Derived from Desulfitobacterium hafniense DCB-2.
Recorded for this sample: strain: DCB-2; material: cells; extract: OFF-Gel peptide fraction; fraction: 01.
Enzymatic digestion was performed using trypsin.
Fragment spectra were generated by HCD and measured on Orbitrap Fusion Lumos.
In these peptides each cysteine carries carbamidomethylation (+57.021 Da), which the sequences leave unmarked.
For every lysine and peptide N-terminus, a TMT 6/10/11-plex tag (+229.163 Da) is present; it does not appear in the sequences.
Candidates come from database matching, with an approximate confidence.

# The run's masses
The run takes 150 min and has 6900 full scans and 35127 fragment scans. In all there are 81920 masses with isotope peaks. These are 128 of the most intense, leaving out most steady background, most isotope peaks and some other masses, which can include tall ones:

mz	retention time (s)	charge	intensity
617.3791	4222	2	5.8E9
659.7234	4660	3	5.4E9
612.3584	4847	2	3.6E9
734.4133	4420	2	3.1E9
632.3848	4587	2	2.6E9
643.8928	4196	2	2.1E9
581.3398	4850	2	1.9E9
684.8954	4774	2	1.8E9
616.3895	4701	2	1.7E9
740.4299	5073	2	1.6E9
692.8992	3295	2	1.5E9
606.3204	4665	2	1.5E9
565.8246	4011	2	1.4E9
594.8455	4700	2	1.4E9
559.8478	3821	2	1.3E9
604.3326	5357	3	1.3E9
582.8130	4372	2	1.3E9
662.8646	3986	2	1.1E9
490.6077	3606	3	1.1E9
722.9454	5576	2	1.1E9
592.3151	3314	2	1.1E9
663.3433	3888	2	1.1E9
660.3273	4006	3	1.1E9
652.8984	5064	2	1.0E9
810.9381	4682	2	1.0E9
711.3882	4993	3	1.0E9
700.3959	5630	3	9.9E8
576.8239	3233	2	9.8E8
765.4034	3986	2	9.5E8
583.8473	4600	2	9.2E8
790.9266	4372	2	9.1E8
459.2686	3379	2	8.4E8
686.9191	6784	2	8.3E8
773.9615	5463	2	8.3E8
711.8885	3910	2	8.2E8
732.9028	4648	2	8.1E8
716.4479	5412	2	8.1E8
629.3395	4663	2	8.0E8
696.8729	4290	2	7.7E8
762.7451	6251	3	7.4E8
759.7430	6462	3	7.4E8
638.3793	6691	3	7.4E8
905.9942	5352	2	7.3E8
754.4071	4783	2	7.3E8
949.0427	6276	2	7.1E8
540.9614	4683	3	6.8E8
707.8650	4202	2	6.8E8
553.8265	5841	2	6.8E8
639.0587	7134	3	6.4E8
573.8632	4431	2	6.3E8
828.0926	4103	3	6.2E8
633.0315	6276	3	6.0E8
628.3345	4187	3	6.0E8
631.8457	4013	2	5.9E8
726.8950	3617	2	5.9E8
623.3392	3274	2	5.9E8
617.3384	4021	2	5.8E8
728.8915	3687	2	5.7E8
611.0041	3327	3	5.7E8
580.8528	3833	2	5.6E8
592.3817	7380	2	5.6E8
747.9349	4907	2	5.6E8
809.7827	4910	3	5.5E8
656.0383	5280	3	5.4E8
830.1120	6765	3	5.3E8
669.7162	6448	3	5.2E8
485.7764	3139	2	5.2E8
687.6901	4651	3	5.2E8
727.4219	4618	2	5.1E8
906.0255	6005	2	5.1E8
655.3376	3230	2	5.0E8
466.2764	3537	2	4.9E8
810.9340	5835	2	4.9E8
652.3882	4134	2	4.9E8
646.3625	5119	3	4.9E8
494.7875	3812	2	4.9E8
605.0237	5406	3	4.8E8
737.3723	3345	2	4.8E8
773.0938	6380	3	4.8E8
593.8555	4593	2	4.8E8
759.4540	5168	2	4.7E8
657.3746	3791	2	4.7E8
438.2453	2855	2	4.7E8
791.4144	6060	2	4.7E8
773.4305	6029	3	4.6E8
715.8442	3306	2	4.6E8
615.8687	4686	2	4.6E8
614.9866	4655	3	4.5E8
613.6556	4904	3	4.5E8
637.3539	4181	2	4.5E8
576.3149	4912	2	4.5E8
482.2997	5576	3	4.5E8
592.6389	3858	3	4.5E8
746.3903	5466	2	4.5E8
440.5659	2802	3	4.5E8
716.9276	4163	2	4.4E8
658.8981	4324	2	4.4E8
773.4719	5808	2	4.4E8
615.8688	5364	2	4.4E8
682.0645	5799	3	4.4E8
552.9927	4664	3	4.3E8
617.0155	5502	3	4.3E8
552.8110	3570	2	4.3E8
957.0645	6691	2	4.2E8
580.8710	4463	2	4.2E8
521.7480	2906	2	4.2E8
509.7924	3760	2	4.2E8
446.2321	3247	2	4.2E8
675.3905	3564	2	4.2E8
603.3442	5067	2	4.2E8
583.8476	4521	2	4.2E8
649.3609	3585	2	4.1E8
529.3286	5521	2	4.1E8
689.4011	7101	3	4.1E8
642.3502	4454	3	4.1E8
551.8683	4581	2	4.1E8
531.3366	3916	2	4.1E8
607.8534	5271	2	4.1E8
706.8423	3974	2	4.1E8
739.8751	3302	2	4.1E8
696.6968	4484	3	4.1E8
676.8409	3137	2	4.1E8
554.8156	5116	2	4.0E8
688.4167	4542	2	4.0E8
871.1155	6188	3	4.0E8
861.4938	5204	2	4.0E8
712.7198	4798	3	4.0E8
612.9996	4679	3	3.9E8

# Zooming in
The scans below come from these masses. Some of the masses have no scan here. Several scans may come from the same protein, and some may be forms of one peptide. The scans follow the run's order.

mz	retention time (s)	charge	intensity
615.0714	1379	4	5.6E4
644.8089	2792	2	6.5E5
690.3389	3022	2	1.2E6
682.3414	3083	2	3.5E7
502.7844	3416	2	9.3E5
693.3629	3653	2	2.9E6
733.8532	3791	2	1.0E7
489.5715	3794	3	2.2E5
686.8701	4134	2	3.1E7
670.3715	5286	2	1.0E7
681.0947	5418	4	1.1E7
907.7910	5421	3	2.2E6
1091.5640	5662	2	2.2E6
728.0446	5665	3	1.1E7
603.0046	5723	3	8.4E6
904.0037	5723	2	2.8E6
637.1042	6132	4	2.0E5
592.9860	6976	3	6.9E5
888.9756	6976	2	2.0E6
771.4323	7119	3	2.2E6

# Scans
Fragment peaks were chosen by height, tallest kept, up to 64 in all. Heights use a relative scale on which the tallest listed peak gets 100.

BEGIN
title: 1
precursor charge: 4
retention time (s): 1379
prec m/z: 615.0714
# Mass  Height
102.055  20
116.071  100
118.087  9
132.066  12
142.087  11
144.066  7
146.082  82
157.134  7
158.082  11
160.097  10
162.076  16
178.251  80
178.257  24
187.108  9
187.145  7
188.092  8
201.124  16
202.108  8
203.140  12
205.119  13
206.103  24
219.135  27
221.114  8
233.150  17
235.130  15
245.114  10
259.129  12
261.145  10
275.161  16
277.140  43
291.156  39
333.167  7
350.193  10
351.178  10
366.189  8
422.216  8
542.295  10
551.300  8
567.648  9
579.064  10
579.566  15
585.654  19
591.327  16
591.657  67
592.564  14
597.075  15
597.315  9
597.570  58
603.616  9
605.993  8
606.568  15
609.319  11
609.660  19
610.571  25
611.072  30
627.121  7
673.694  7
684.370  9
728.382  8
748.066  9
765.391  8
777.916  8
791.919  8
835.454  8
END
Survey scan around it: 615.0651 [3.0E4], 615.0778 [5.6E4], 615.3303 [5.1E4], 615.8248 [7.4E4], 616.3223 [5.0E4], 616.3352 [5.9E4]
Proposed peptides: none found

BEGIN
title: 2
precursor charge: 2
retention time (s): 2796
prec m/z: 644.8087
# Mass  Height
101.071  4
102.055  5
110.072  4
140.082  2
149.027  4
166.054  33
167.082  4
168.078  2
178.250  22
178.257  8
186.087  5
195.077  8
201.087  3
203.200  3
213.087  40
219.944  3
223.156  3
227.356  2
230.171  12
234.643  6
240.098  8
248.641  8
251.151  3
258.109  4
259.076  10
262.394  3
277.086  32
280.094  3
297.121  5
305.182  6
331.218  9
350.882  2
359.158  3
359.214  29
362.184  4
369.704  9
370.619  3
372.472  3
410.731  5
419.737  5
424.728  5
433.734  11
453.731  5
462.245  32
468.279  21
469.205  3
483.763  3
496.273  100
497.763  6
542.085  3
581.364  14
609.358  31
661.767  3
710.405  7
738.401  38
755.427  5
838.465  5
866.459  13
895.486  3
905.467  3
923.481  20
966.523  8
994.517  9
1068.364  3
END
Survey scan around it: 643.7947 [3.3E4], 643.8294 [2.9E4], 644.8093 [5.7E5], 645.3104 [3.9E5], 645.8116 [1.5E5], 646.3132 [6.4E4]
Proposed peptides:
1) EHIEQGAEM[Oxidation] | very high, 99%
From: Molybdopterin molybdenumtransferase (Dhaf_2761, B8FWH4)
Peak assignments: 166.05 -> y1, 359.21 -> b1, 496.27 -> b2, 609.36 -> b3, 738.40 -> b4, 369.70 -> b4^2+, 866.46 -> b5, 433.73 -> b5^2+, 923.48 -> b6, 462.25 -> b6^2+, 994.52 -> b7, 497.76 -> b7^2+, 277.09 -> y2-18, 359.16 -> y4-64, 424.73 -> b5-18^2+, 905.47 -> b6-18, 453.73 -> b6-17^2+, 331.22 -> a1, 468.28 -> a2, 581.36 -> a3, 710.41 -> a4, 838.47 -> a5, 895.49 -> a6, 966.52 -> a7, 186.09 -> internal-QG, 201.09 -> internal-AE, 223.16 -> internal-HI-28, 240.10 -> internal-EQ-18, 251.15 -> internal-HI, 258.11 -> internal-EQ, 101.07 -> imm. Q, 102.06 -> imm. E, 110.07 -> imm. H, 230.17 -> cleaved tag

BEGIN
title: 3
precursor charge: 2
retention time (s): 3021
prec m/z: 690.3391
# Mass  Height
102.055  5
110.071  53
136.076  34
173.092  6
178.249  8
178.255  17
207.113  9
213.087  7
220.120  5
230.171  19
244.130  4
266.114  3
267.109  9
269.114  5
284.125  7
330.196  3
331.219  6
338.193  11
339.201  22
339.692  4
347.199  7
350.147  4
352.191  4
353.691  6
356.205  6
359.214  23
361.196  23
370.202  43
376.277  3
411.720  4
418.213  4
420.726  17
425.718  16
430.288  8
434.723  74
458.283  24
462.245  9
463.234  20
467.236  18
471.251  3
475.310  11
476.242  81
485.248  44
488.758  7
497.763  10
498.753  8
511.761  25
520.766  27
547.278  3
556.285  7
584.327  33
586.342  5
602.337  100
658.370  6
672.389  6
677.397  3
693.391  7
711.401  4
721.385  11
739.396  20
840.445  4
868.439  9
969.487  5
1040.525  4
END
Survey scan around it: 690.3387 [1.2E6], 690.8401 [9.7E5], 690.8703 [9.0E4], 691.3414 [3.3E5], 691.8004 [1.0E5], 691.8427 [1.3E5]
Proposed peptides:
1) EVQH[Oxidation]ETAAYS | low, 45%
From: 4Fe-4S ferredoxin iron-sulfur binding domain protein (Dhaf_1983, B8FRA8), if the peptide is right
Peak assignments: 269.11 -> y2, 359.21 -> b1, 458.28 -> b2, 586.34 -> b3, 739.40 -> b4, 868.44 -> b5, 434.72 -> b5^2+, 969.49 -> b6, 485.25 -> b6^2+, 1040.53 -> b7, 520.77 -> b7^2+, 556.29 -> b8^2+, 721.39 -> b4-18, 425.72 -> b5-18^2+, 476.24 -> b6-18^2+, 511.76 -> b7-18^2+, 547.28 -> b8-18^2+, 331.22 -> a1, 430.29 -> a2, 711.40 -> a4, 840.45 -> a5, 173.09 -> internal-TA, 244.13 -> internal-TAA, 102.06 -> imm. E, 110.07 -> imm. H, 136.08 -> imm. Y, 230.17 -> cleaved tag

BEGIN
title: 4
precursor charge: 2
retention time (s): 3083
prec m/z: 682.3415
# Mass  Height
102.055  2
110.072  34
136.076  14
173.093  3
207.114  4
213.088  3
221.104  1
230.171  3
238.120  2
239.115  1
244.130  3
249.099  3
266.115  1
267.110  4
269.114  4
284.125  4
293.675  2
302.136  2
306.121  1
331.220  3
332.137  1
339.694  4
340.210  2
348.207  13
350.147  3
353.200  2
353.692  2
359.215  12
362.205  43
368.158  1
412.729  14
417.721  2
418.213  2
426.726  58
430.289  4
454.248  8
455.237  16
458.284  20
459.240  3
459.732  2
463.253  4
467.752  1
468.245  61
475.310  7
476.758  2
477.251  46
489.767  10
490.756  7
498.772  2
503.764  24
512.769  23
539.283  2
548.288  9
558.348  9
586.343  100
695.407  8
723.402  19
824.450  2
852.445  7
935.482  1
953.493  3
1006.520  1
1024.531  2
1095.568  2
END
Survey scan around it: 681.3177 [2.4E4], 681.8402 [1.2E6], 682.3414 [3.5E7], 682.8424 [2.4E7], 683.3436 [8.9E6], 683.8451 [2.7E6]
Proposed peptides:
1) EVQHETAAYS | very high, 99%
From: 4Fe-4S ferredoxin iron-sulfur binding domain protein (Dhaf_1983, B8FRA8)
Peak assignments: 269.11 -> y2, 359.22 -> b1, 458.28 -> b2, 586.34 -> b3, 723.40 -> b4, 852.45 -> b5, 426.73 -> b5^2+, 953.49 -> b6, 477.25 -> b6^2+, 1024.53 -> b7, 512.77 -> b7^2+, 1095.57 -> b8, 548.29 -> b8^2+, 417.72 -> b5-18^2+, 418.21 -> b5-17^2+, 935.48 -> b6-18, 468.25 -> b6-18^2+, 1006.52 -> b7-18, 503.76 -> b7-18^2+, 539.28 -> b8-18^2+, 331.22 -> a1, 430.29 -> a2, 558.35 -> a3, 695.41 -> a4, 824.45 -> a5, 173.09 -> internal-TA, 239.12 -> internal-HE-28, 244.13 -> internal-TAA, 249.10 -> internal-HE-18, 267.11 -> internal-HE, 284.13 -> internal-ETA-18, 302.14 -> internal-ETA, 350.15 -> internal-HET-18, 368.16 -> internal-HET, 102.06 -> imm. E, 110.07 -> imm. H, 136.08 -> imm. Y, 230.17 -> cleaved tag

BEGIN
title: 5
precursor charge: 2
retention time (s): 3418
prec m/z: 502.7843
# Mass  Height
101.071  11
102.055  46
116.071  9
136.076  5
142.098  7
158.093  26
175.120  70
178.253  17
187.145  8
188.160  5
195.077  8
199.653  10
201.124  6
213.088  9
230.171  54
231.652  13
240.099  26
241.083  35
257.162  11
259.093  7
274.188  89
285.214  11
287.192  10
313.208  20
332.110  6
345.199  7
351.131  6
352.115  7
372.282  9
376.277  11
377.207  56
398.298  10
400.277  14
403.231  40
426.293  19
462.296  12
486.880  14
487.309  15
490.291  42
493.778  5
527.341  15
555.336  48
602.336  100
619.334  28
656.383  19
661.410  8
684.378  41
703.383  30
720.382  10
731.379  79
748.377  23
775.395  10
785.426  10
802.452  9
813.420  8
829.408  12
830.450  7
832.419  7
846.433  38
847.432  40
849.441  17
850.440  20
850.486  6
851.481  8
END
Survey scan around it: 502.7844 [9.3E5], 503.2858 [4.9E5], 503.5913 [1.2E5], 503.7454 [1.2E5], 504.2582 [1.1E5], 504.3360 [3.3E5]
Proposed peptides:
1) GLSDQ[Deamidated]VR | very high, 99%
From: 4Fe-4S ferredoxin iron-sulfur binding domain protein (Dhaf_1983, B8FRA8)
Peak assignments: 175.12 -> y1, 274.19 -> y2, 403.23 -> y3, 287.19 -> b1, 400.28 -> b2, 487.31 -> b3, 602.34 -> b4, 731.38 -> b5, 830.45 -> b6, 158.09 -> y1-17, 257.16 -> y2-17, 813.42 -> b6-17, 372.28 -> a2, 703.38 -> a5, 802.45 -> a6, 493.78 -> precursor-18^2+, 332.11 -> internal-SDQ[Deamidated], 230.17 -> cleaved tag

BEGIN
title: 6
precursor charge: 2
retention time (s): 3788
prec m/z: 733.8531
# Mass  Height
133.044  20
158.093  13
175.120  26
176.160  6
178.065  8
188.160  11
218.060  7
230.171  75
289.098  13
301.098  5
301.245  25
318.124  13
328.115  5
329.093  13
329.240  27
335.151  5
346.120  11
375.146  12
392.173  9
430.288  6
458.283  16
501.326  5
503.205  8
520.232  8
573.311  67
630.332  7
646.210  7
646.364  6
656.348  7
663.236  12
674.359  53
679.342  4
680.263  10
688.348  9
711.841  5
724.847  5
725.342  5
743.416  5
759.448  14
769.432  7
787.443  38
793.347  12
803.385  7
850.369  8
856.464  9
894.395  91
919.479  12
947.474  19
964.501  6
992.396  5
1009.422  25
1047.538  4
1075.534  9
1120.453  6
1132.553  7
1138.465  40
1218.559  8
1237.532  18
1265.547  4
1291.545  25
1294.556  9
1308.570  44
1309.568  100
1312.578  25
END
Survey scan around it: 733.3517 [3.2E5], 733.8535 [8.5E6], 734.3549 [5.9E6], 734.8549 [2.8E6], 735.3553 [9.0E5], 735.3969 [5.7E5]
Proposed peptides:
1) VEDTLCQGCR | very high, 99%
From: 4Fe-4S ferredoxin iron-sulfur binding domain protein (Dhaf_1983, B8FRA8)
Peak assignments: 175.12 -> y1, 335.15 -> y2, 392.17 -> y3, 520.23 -> y4, 680.26 -> y5, 793.35 -> y6, 894.40 -> y7, 1009.42 -> y8, 1138.47 -> y9, 329.24 -> b1, 458.28 -> b2, 573.31 -> b3, 674.36 -> b4, 787.44 -> b5, 947.47 -> b6, 1075.53 -> b7, 1132.55 -> b8, 158.09 -> y1-17, 318.12 -> y2-17, 375.15 -> y3-17, 503.21 -> y4-17, 663.24 -> y5-17, 992.40 -> y8-17, 1120.45 -> y9-18, 656.35 -> b4-18, 769.43 -> b5-18, 301.25 -> a1, 430.29 -> a2, 646.36 -> a4, 759.45 -> a5, 919.48 -> a6, 1047.54 -> a7, 724.85 -> precursor-18^2+, 725.34 -> precursor-17^2+, 218.06 -> internal-GC, 289.10 -> internal-CQ, 346.12 -> internal-CQG, 133.04 -> imm. C(cam), 230.17 -> cleaved tag

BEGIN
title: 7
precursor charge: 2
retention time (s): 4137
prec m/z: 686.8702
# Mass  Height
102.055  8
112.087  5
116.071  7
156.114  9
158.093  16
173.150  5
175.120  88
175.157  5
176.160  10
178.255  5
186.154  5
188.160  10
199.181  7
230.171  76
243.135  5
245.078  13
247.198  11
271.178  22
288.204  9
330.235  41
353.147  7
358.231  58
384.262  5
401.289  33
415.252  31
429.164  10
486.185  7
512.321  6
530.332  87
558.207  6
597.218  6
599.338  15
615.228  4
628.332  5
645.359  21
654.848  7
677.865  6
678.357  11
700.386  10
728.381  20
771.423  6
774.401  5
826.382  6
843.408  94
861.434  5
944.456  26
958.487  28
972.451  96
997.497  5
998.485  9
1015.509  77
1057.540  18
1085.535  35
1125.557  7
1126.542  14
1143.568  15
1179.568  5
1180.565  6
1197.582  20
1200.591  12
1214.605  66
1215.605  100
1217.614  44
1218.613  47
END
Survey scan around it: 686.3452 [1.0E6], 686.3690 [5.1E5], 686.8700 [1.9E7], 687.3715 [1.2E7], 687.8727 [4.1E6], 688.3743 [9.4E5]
Proposed peptides:
1) QGPSEDELLR | very high, 99%
From: Nitroreductase (Dhaf_1183, B8G126)
Peak assignments: 175.12 -> y1, 288.20 -> y2, 401.29 -> y3, 530.33 -> y4, 645.36 -> y5, 774.40 -> y6, 861.43 -> y7, 958.49 -> y8, 1015.51 -> y9, 358.23 -> b1, 415.25 -> b2, 599.34 -> b4, 728.38 -> b5, 843.41 -> b6, 972.45 -> b7, 1085.54 -> b8, 158.09 -> y1-17, 271.18 -> y2-17, 384.26 -> y3-17, 512.32 -> y4-18, 628.33 -> y5-17, 997.50 -> y9-18, 998.49 -> y9-17, 826.38 -> b6-17, 330.24 -> a1, 700.39 -> a5, 944.46 -> a7, 1057.54 -> a8, 677.87 -> precursor-18^2+, 678.36 -> precursor-17^2+, 243.14 -> internal-EL, 245.08 -> internal-ED, 429.16 -> internal-PSED, 558.21 -> internal-PSEDE, 102.06 -> imm. E, 112.09 -> imm. R-17, 230.17 -> cleaved tag

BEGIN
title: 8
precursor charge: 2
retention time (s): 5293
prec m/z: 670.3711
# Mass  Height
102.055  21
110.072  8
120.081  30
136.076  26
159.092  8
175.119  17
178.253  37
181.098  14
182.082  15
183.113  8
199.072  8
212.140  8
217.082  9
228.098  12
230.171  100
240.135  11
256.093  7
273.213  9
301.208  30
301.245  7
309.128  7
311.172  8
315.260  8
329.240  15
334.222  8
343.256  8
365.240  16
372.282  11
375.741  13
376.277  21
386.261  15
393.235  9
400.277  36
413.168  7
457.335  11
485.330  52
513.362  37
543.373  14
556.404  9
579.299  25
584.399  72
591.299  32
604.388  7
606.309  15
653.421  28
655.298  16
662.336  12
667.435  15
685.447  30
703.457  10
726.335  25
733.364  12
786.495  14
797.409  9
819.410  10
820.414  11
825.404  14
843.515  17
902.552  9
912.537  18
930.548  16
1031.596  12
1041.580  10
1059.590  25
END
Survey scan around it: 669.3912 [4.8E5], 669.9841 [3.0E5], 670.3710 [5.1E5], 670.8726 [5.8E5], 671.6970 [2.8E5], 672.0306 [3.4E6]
Proposed peptides:
1) VGVVTTGSEVY | very high, 99%
From: Molybdopterin molybdenumtransferase (Dhaf_2761, B8FWH4)
Peak assignments: 182.08 -> y1, 655.30 -> y6, 329.24 -> b1, 386.26 -> b2, 485.33 -> b3, 584.40 -> b4, 685.45 -> b5, 786.50 -> b6, 843.52 -> b7, 930.55 -> b8, 1059.59 -> b9, 667.44 -> b5-18, 912.54 -> b8-18, 1041.58 -> b9-18, 301.25 -> a1, 457.34 -> a3, 556.40 -> a4, 902.55 -> a8, 1031.60 -> a9, 102.06 -> imm. E, 136.08 -> imm. Y, 230.17 -> cleaved tag

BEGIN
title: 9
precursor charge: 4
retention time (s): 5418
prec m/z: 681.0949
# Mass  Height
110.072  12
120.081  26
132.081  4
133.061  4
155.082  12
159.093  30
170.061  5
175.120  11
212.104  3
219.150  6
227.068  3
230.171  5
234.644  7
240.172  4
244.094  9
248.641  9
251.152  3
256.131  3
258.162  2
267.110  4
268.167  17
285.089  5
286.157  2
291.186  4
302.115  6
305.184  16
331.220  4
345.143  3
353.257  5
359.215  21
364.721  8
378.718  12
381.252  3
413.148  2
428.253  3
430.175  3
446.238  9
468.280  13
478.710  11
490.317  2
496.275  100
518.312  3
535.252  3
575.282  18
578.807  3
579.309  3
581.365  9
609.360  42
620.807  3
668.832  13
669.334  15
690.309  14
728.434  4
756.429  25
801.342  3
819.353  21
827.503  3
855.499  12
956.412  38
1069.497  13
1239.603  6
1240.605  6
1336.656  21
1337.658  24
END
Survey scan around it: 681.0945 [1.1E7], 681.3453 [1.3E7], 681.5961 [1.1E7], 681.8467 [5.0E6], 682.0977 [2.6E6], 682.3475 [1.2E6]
Proposed peptides:
1) EHIFVWDQTPGLIHEDEAAER | very high, 99%
From: Molybdopterin molybdenumtransferase (Dhaf_2761, B8FWH4)
Peak assignments: 175.12 -> y1, 446.24 -> y4, 575.28 -> y5, 690.31 -> y6, 819.35 -> y7, 956.41 -> y8, 478.71 -> y8^2+, 1069.50 -> y9, 535.25 -> y9^2+, 1239.60 -> y11, 1336.66 -> y12, 668.83 -> y12^2+, 359.22 -> b1, 496.28 -> b2, 248.64 -> b2^2+, 609.36 -> b3, 305.18 -> b3^2+, 756.43 -> b4, 378.72 -> b4^2+, 855.50 -> b5, 428.25 -> b5^2+, 578.81 -> b7^2+, 801.34 -> y7-18, 331.22 -> a1, 468.28 -> a2, 581.37 -> a3, 728.43 -> a4, 827.50 -> a5, 155.08 -> internal-PG, 244.09 -> internal-DQ, 251.15 -> internal-HI, 256.13 -> internal-TPG, 258.16 -> internal-VW-28, 267.11 -> internal-HE, 268.17 -> internal-PGL, 286.16 -> internal-VW, 302.12 -> internal-WD, 345.14 -> internal-DQT, 381.25 -> internal-PGLI, 430.18 -> internal-WDQ, 518.31 -> internal-PGLIH, 110.07 -> imm. H, 120.08 -> imm. F, 159.09 -> imm. W, 230.17 -> cleaved tag, 579.31 -> b7^2+ isotope, 669.33 -> y12^2+ isotope, 1240.61 -> y11 isotope, 1337.66 -> y12 isotope

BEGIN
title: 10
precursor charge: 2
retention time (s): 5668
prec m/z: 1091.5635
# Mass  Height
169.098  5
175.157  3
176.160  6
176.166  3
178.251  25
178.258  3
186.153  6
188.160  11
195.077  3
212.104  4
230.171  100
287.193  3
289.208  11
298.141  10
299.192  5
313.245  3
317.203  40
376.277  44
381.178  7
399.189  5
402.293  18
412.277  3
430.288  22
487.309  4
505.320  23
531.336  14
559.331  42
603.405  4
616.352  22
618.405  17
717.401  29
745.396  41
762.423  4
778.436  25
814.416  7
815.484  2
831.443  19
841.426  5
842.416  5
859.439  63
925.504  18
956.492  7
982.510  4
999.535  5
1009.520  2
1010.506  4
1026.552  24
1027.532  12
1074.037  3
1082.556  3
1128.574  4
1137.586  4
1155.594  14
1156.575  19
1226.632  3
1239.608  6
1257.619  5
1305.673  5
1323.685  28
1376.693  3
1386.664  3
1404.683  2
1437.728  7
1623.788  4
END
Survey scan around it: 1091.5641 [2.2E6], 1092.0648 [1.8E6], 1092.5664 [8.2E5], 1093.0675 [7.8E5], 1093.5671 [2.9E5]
Proposed peptides:
1) SLEGENPAETFCLEK | very high, 99%
From: 4Fe-4S ferredoxin iron-sulfur binding domain protein (Dhaf_1983, B8FRA8)
Peak assignments: 376.28 -> y1, 505.32 -> y2, 618.41 -> y3, 778.44 -> y4, 925.50 -> y5, 1026.55 -> y6, 1155.59 -> y7, 1226.63 -> y8, 1323.69 -> y9, 1437.73 -> y10, 1623.79 -> y12, 317.20 -> b1, 430.29 -> b2, 559.33 -> b3, 616.35 -> b4, 745.40 -> b5, 859.44 -> b6, 956.49 -> b7, 1027.53 -> b8, 1156.58 -> b9, 1257.62 -> b10, 1404.68 -> b11, 487.31 -> y2-18, 1137.59 -> y7-18, 1305.67 -> y9-18, 412.28 -> b2-18, 841.43 -> b6-18, 842.42 -> b6-17, 1009.52 -> b8-18, 1010.51 -> b8-17, 1239.61 -> b10-18, 289.21 -> a1, 402.29 -> a2, 531.34 -> a3, 717.40 -> a5, 831.44 -> a6, 999.54 -> a8, 1128.57 -> a9, 1376.69 -> a11, 1082.56 -> precursor-18^2+, 169.10 -> internal-PA, 212.10 -> internal-NP, 298.14 -> internal-PAE, 399.19 -> internal-PAET, 230.17 -> cleaved tag

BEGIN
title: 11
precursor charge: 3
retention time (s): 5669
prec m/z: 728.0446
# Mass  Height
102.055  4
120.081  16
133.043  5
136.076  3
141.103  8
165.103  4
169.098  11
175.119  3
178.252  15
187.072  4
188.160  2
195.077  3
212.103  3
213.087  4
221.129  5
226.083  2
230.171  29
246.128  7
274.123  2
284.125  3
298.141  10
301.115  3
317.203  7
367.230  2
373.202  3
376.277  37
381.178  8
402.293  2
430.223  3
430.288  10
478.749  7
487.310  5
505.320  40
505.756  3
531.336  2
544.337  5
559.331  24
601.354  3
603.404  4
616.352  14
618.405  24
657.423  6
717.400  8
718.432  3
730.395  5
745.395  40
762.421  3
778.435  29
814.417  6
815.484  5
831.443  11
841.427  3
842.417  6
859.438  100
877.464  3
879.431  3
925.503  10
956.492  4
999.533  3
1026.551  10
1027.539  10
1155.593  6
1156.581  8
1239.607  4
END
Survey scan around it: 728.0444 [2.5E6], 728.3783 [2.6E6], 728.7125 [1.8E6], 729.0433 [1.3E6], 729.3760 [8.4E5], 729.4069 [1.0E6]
Same neutral mass as scan 10, in a different charge state and at about the same time. Shared peaks include that scan's b9, y1, y2, y3, y4, y5, y6 and y7.
Proposed peptides:
1) SLEGENPAETFCLEK | very high, 99%
From: 4Fe-4S ferredoxin iron-sulfur binding domain protein (Dhaf_1983, B8FRA8)
Peak assignments: 376.28 -> y1, 505.32 -> y2, 618.41 -> y3, 778.44 -> y4, 925.50 -> y5, 1026.55 -> y6, 1155.59 -> y7, 317.20 -> b1, 430.29 -> b2, 559.33 -> b3, 616.35 -> b4, 745.40 -> b5, 859.44 -> b6, 956.49 -> b7, 1027.54 -> b8, 1156.58 -> b9, 487.31 -> y2-18, 841.43 -> b6-18, 842.42 -> b6-17, 1239.61 -> b10-18, 402.29 -> a2, 531.34 -> a3, 717.40 -> a5, 831.44 -> a6, 999.53 -> a8, 141.10 -> internal-PA-28, 169.10 -> internal-PA, 187.07 -> internal-EG, 212.10 -> internal-NP, 246.13 -> internal-CL-28, 274.12 -> internal-CL, 298.14 -> internal-PAE, 301.12 -> internal-GEN, 102.06 -> imm. E, 120.08 -> imm. F, 133.04 -> imm. C(cam), 230.17 -> cleaved tag

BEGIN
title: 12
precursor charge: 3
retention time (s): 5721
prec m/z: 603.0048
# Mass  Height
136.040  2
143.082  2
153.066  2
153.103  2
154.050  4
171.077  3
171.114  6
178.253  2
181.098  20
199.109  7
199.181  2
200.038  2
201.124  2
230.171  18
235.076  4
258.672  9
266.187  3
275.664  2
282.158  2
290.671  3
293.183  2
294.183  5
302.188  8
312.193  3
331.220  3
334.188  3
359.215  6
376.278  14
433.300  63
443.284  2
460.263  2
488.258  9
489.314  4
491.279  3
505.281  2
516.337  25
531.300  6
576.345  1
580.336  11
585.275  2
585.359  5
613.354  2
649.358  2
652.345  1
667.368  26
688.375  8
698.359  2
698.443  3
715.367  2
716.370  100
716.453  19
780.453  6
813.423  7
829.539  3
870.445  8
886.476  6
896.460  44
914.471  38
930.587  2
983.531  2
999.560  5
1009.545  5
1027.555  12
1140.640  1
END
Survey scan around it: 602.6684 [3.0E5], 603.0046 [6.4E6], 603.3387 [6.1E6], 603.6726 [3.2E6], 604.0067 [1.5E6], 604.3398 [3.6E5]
Proposed peptides:
1) EEDIPTLLSM[Oxidation]GK | very high, 99%
From: Molybdopterin molybdenumtransferase (Dhaf_2761, B8FWH4)
Peak assignments: 376.28 -> y1, 433.30 -> y2, 580.34 -> y3, 290.67 -> y3^2+, 667.37 -> y4, 334.19 -> y4^2+, 780.45 -> y5, 359.22 -> b1, 488.26 -> b2, 716.37 -> b4, 813.42 -> b5, 914.47 -> b6, 1027.56 -> b7, 1140.64 -> b8, 516.34 -> y3-64, 258.67 -> y3-64^2+, 282.16 -> y3-17^2+, 649.36 -> y4-18, 302.19 -> y4-64^2+, 716.45 -> y5-64, 829.54 -> y6-64, 930.59 -> y7-64, 585.28 -> b3-18, 698.36 -> b4-18, 896.46 -> b6-18, 1009.55 -> b7-18, 331.22 -> a1, 460.26 -> a2, 688.38 -> a4, 886.48 -> a6, 999.56 -> a7, 171.11 -> internal-PT-28, 181.10 -> internal-PT-18, 199.11 -> internal-PT, 201.12 -> internal-LS, 235.08 -> internal-SM[Oxidation], 294.18 -> internal-IPT-18, 312.19 -> internal-IPT, 230.17 -> cleaved tag

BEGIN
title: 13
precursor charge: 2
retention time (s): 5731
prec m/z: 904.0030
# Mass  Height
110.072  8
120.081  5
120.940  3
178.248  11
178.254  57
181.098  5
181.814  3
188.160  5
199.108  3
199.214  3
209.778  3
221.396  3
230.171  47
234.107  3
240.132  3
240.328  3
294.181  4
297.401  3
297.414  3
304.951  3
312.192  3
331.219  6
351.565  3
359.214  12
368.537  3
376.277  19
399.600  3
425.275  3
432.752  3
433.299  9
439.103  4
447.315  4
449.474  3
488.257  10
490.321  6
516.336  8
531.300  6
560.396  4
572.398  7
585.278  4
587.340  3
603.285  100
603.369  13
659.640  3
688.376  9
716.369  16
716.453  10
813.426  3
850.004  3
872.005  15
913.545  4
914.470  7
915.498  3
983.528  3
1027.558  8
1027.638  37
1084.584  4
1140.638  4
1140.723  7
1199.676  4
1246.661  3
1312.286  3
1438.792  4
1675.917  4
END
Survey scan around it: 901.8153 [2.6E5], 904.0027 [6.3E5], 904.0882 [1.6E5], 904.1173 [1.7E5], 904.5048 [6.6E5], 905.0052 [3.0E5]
The same neutral mass as scan 12, in a different charge state and at about the same time. Shared peaks include scan 12's b2, b4, b5, b6, b7, b8, y1 and y2.
Proposed peptides:
1) EEDIPTLLSM[Oxidation]GK | very high, 99%
From: Molybdopterin molybdenumtransferase (Dhaf_2761, B8FWH4)
Peak assignments: 376.28 -> y1, 433.30 -> y2, 359.21 -> b1, 488.26 -> b2, 603.29 -> b3, 716.37 -> b4, 813.43 -> b5, 914.47 -> b6, 1027.56 -> b7, 1140.64 -> b8, 516.34 -> y3-64, 603.37 -> y4-64, 716.45 -> y5-64, 1027.64 -> y8-64, 1140.72 -> y9-64, 585.28 -> b3-18, 331.22 -> a1, 688.38 -> a4, 872.01 -> precursor-64^2+, 294.18 -> internal-IPT-18, 312.19 -> internal-IPT, 425.28 -> internal-IPTL, 230.17 -> cleaved tag

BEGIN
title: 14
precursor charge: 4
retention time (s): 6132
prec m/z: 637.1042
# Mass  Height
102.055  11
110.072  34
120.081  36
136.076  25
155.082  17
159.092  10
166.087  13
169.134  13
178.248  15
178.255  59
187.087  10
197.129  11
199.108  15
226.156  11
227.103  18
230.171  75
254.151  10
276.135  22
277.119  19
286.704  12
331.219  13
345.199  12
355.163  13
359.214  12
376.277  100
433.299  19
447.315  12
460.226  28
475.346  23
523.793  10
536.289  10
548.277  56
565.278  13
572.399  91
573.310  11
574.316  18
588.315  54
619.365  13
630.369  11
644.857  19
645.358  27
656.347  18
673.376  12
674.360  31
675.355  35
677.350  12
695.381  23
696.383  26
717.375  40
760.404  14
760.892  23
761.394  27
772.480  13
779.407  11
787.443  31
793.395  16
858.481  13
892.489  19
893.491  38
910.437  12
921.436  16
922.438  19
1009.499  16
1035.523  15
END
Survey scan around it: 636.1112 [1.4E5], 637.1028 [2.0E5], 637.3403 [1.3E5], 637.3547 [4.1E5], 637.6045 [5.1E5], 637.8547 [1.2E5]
Proposed peptides: not identified

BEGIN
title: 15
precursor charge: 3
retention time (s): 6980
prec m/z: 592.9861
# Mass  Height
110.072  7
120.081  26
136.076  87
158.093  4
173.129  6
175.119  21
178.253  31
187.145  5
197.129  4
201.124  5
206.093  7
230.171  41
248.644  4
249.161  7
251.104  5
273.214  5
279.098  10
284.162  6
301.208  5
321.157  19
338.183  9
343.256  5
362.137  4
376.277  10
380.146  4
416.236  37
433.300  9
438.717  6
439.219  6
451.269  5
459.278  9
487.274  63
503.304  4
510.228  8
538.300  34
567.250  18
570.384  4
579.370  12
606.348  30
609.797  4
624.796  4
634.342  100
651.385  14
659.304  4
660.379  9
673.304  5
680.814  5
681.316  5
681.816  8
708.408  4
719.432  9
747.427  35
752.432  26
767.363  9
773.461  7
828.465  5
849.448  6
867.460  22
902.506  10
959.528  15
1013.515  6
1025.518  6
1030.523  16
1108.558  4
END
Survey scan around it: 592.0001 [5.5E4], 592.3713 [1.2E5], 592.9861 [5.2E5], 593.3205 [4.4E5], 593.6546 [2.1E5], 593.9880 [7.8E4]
Proposed peptides:
1) ADAFIYDTLSIYR | very high, 99%
From: Extracellular solute-binding protein family 3 (Dhaf_3796, B8FRQ2)
Peak assignments: 175.12 -> y1, 338.18 -> y2, 451.27 -> y3, 538.30 -> y4, 651.39 -> y5, 752.43 -> y6, 867.46 -> y7, 1030.52 -> y8, 301.21 -> b1, 416.24 -> b2, 487.27 -> b3, 634.34 -> b4, 747.43 -> b5, 1025.52 -> b7, 158.09 -> y1-17, 321.16 -> y2-17, 849.45 -> y7-18, 1108.56 -> b8-18, 273.21 -> a1, 459.28 -> a3, 606.35 -> a4, 719.43 -> a5, 173.13 -> internal-LS-28, 201.12 -> internal-LS, 251.10 -> internal-YD-28, 279.10 -> internal-YD, 362.14 -> internal-YDT-18, 380.15 -> internal-YDT, 120.08 -> imm. F, 136.08 -> imm. Y, 230.17 -> cleaved tag

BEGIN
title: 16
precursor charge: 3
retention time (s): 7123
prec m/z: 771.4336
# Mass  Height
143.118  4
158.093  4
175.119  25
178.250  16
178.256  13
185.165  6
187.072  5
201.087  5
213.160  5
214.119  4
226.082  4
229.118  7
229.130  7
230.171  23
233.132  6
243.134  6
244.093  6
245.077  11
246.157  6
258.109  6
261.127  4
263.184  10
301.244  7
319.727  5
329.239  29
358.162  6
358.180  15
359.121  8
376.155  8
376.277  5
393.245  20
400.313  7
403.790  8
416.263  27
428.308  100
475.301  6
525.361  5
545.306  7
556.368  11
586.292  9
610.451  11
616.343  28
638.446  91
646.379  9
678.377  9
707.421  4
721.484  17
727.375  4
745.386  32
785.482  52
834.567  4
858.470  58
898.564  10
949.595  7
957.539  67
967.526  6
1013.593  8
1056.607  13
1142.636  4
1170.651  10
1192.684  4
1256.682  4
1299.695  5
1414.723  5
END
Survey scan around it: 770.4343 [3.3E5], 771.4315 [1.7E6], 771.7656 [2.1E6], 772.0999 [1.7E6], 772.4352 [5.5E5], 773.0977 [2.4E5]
Proposed peptides:
1) VVPLM[Oxidation]IDENVVIEAEGIAR | very high, 99%
From: Molybdopterin molybdenumtransferase (Dhaf_2761, B8FWH4)
Peak assignments: 175.12 -> y1, 246.16 -> y2, 416.26 -> y4, 545.31 -> y5, 616.34 -> y6, 745.39 -> y7, 858.47 -> y8, 957.54 -> y9, 1056.61 -> y10, 1170.65 -> y11, 1299.70 -> y12, 1414.72 -> y13, 329.24 -> b1, 428.31 -> b2, 525.36 -> b3, 638.45 -> b4, 785.48 -> b5, 898.56 -> b6, 1013.59 -> b7, 1142.64 -> b8, 1256.68 -> b9, 158.09 -> y1-17, 229.13 -> y2-17, 727.38 -> y7-18, 721.48 -> b5-64, 834.57 -> b6-64, 949.60 -> b7-64, 1192.68 -> b9-64, 301.24 -> a1, 400.31 -> a2, 610.45 -> a4, 185.17 -> internal-VI-28, 187.07 -> internal-EG, 201.09 -> internal-EA, 213.16 -> internal-VI, 214.12 -> internal-NV, 226.08 -> internal-EN-18, 229.12 -> internal-ID, 233.13 -> internal-LM[Oxidation]-28, 243.13 -> internal-IE, 244.09 -> internal-EN, 245.08 -> internal-DE, 258.11 -> internal-AEG, 261.13 -> internal-LM[Oxidation], 358.16 -> internal-IDE, 358.18 -> internal-PLM[Oxidation], 359.12 -> internal-DEN, 376.16 -> internal-M[Oxidation]ID, 586.29 -> internal-PLM[Oxidation]ID, 230.17 -> cleaved tag

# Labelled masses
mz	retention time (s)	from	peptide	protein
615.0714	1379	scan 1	not assigned	-
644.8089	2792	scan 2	EHIEQGAEM[Oxidation]	Molybdopterin molybdenumtransferase (B8FWH4)
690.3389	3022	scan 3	EVQH[Oxidation]ETAAYS (only a guess)	4Fe-4S ferredoxin iron-sulfur binding domain protein (B8FRA8), if the peptide is right
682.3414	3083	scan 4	EVQHETAAYS	4Fe-4S ferredoxin iron-sulfur binding domain protein (B8FRA8)
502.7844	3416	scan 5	GLSDQ[Deamidated]VR	4Fe-4S ferredoxin iron-sulfur binding domain protein (B8FRA8)
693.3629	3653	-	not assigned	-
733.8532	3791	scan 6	VEDTLCQGCR	4Fe-4S ferredoxin iron-sulfur binding domain protein (B8FRA8)
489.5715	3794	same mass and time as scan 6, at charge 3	VEDTLCQGCR	4Fe-4S ferredoxin iron-sulfur binding domain protein (B8FRA8)
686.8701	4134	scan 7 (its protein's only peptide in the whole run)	QGPSEDELLR	Nitroreductase (B8G126) (rests on one peptide)
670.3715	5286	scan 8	VGVVTTGSEVY	Molybdopterin molybdenumtransferase (B8FWH4)
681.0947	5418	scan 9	EHIFVWDQTPGLIHEDEAAER	Molybdopterin molybdenumtransferase (B8FWH4)
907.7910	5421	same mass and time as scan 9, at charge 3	EHIFVWDQTPGLIHEDEAAER	Molybdopterin molybdenumtransferase (B8FWH4)
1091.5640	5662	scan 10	SLEGENPAETFCLEK	4Fe-4S ferredoxin iron-sulfur binding domain protein (B8FRA8)
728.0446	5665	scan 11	SLEGENPAETFCLEK	4Fe-4S ferredoxin iron-sulfur binding domain protein (B8FRA8)
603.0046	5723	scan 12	EEDIPTLLSM[Oxidation]GK	Molybdopterin molybdenumtransferase (B8FWH4)
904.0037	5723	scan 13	EEDIPTLLSM[Oxidation]GK	Molybdopterin molybdenumtransferase (B8FWH4)
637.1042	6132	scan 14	not assigned	-
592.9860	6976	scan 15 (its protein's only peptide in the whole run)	ADAFIYDTLSIYR	Extracellular solute-binding protein family 3 (B8FRQ2) (rests on one peptide)
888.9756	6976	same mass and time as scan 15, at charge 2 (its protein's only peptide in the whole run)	ADAFIYDTLSIYR	Extracellular solute-binding protein family 3 (B8FRQ2) (rests on one peptide)
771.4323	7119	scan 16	VVPLM[Oxidation]IDENVVIEAEGIAR	Molybdopterin molybdenumtransferase (B8FWH4)

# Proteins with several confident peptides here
- Scans 2, 8, 9, 12, 13 and 16: 5 peptides of Molybdopterin molybdenumtransferase (Dhaf_2761, B8FWH4). These scans cover residues 39-71, 139-157, 174-184 and 226-234 of its 340 residues.
- Scans 4, 5, 6, 10 and 11: 4 peptides of 4Fe-4S ferredoxin iron-sulfur binding domain protein (Dhaf_1983, B8FRA8). These scans cover residues 61-70, 123-129, 223-237 and 282-291 of its 291 residues. Scan 3 may belong here too.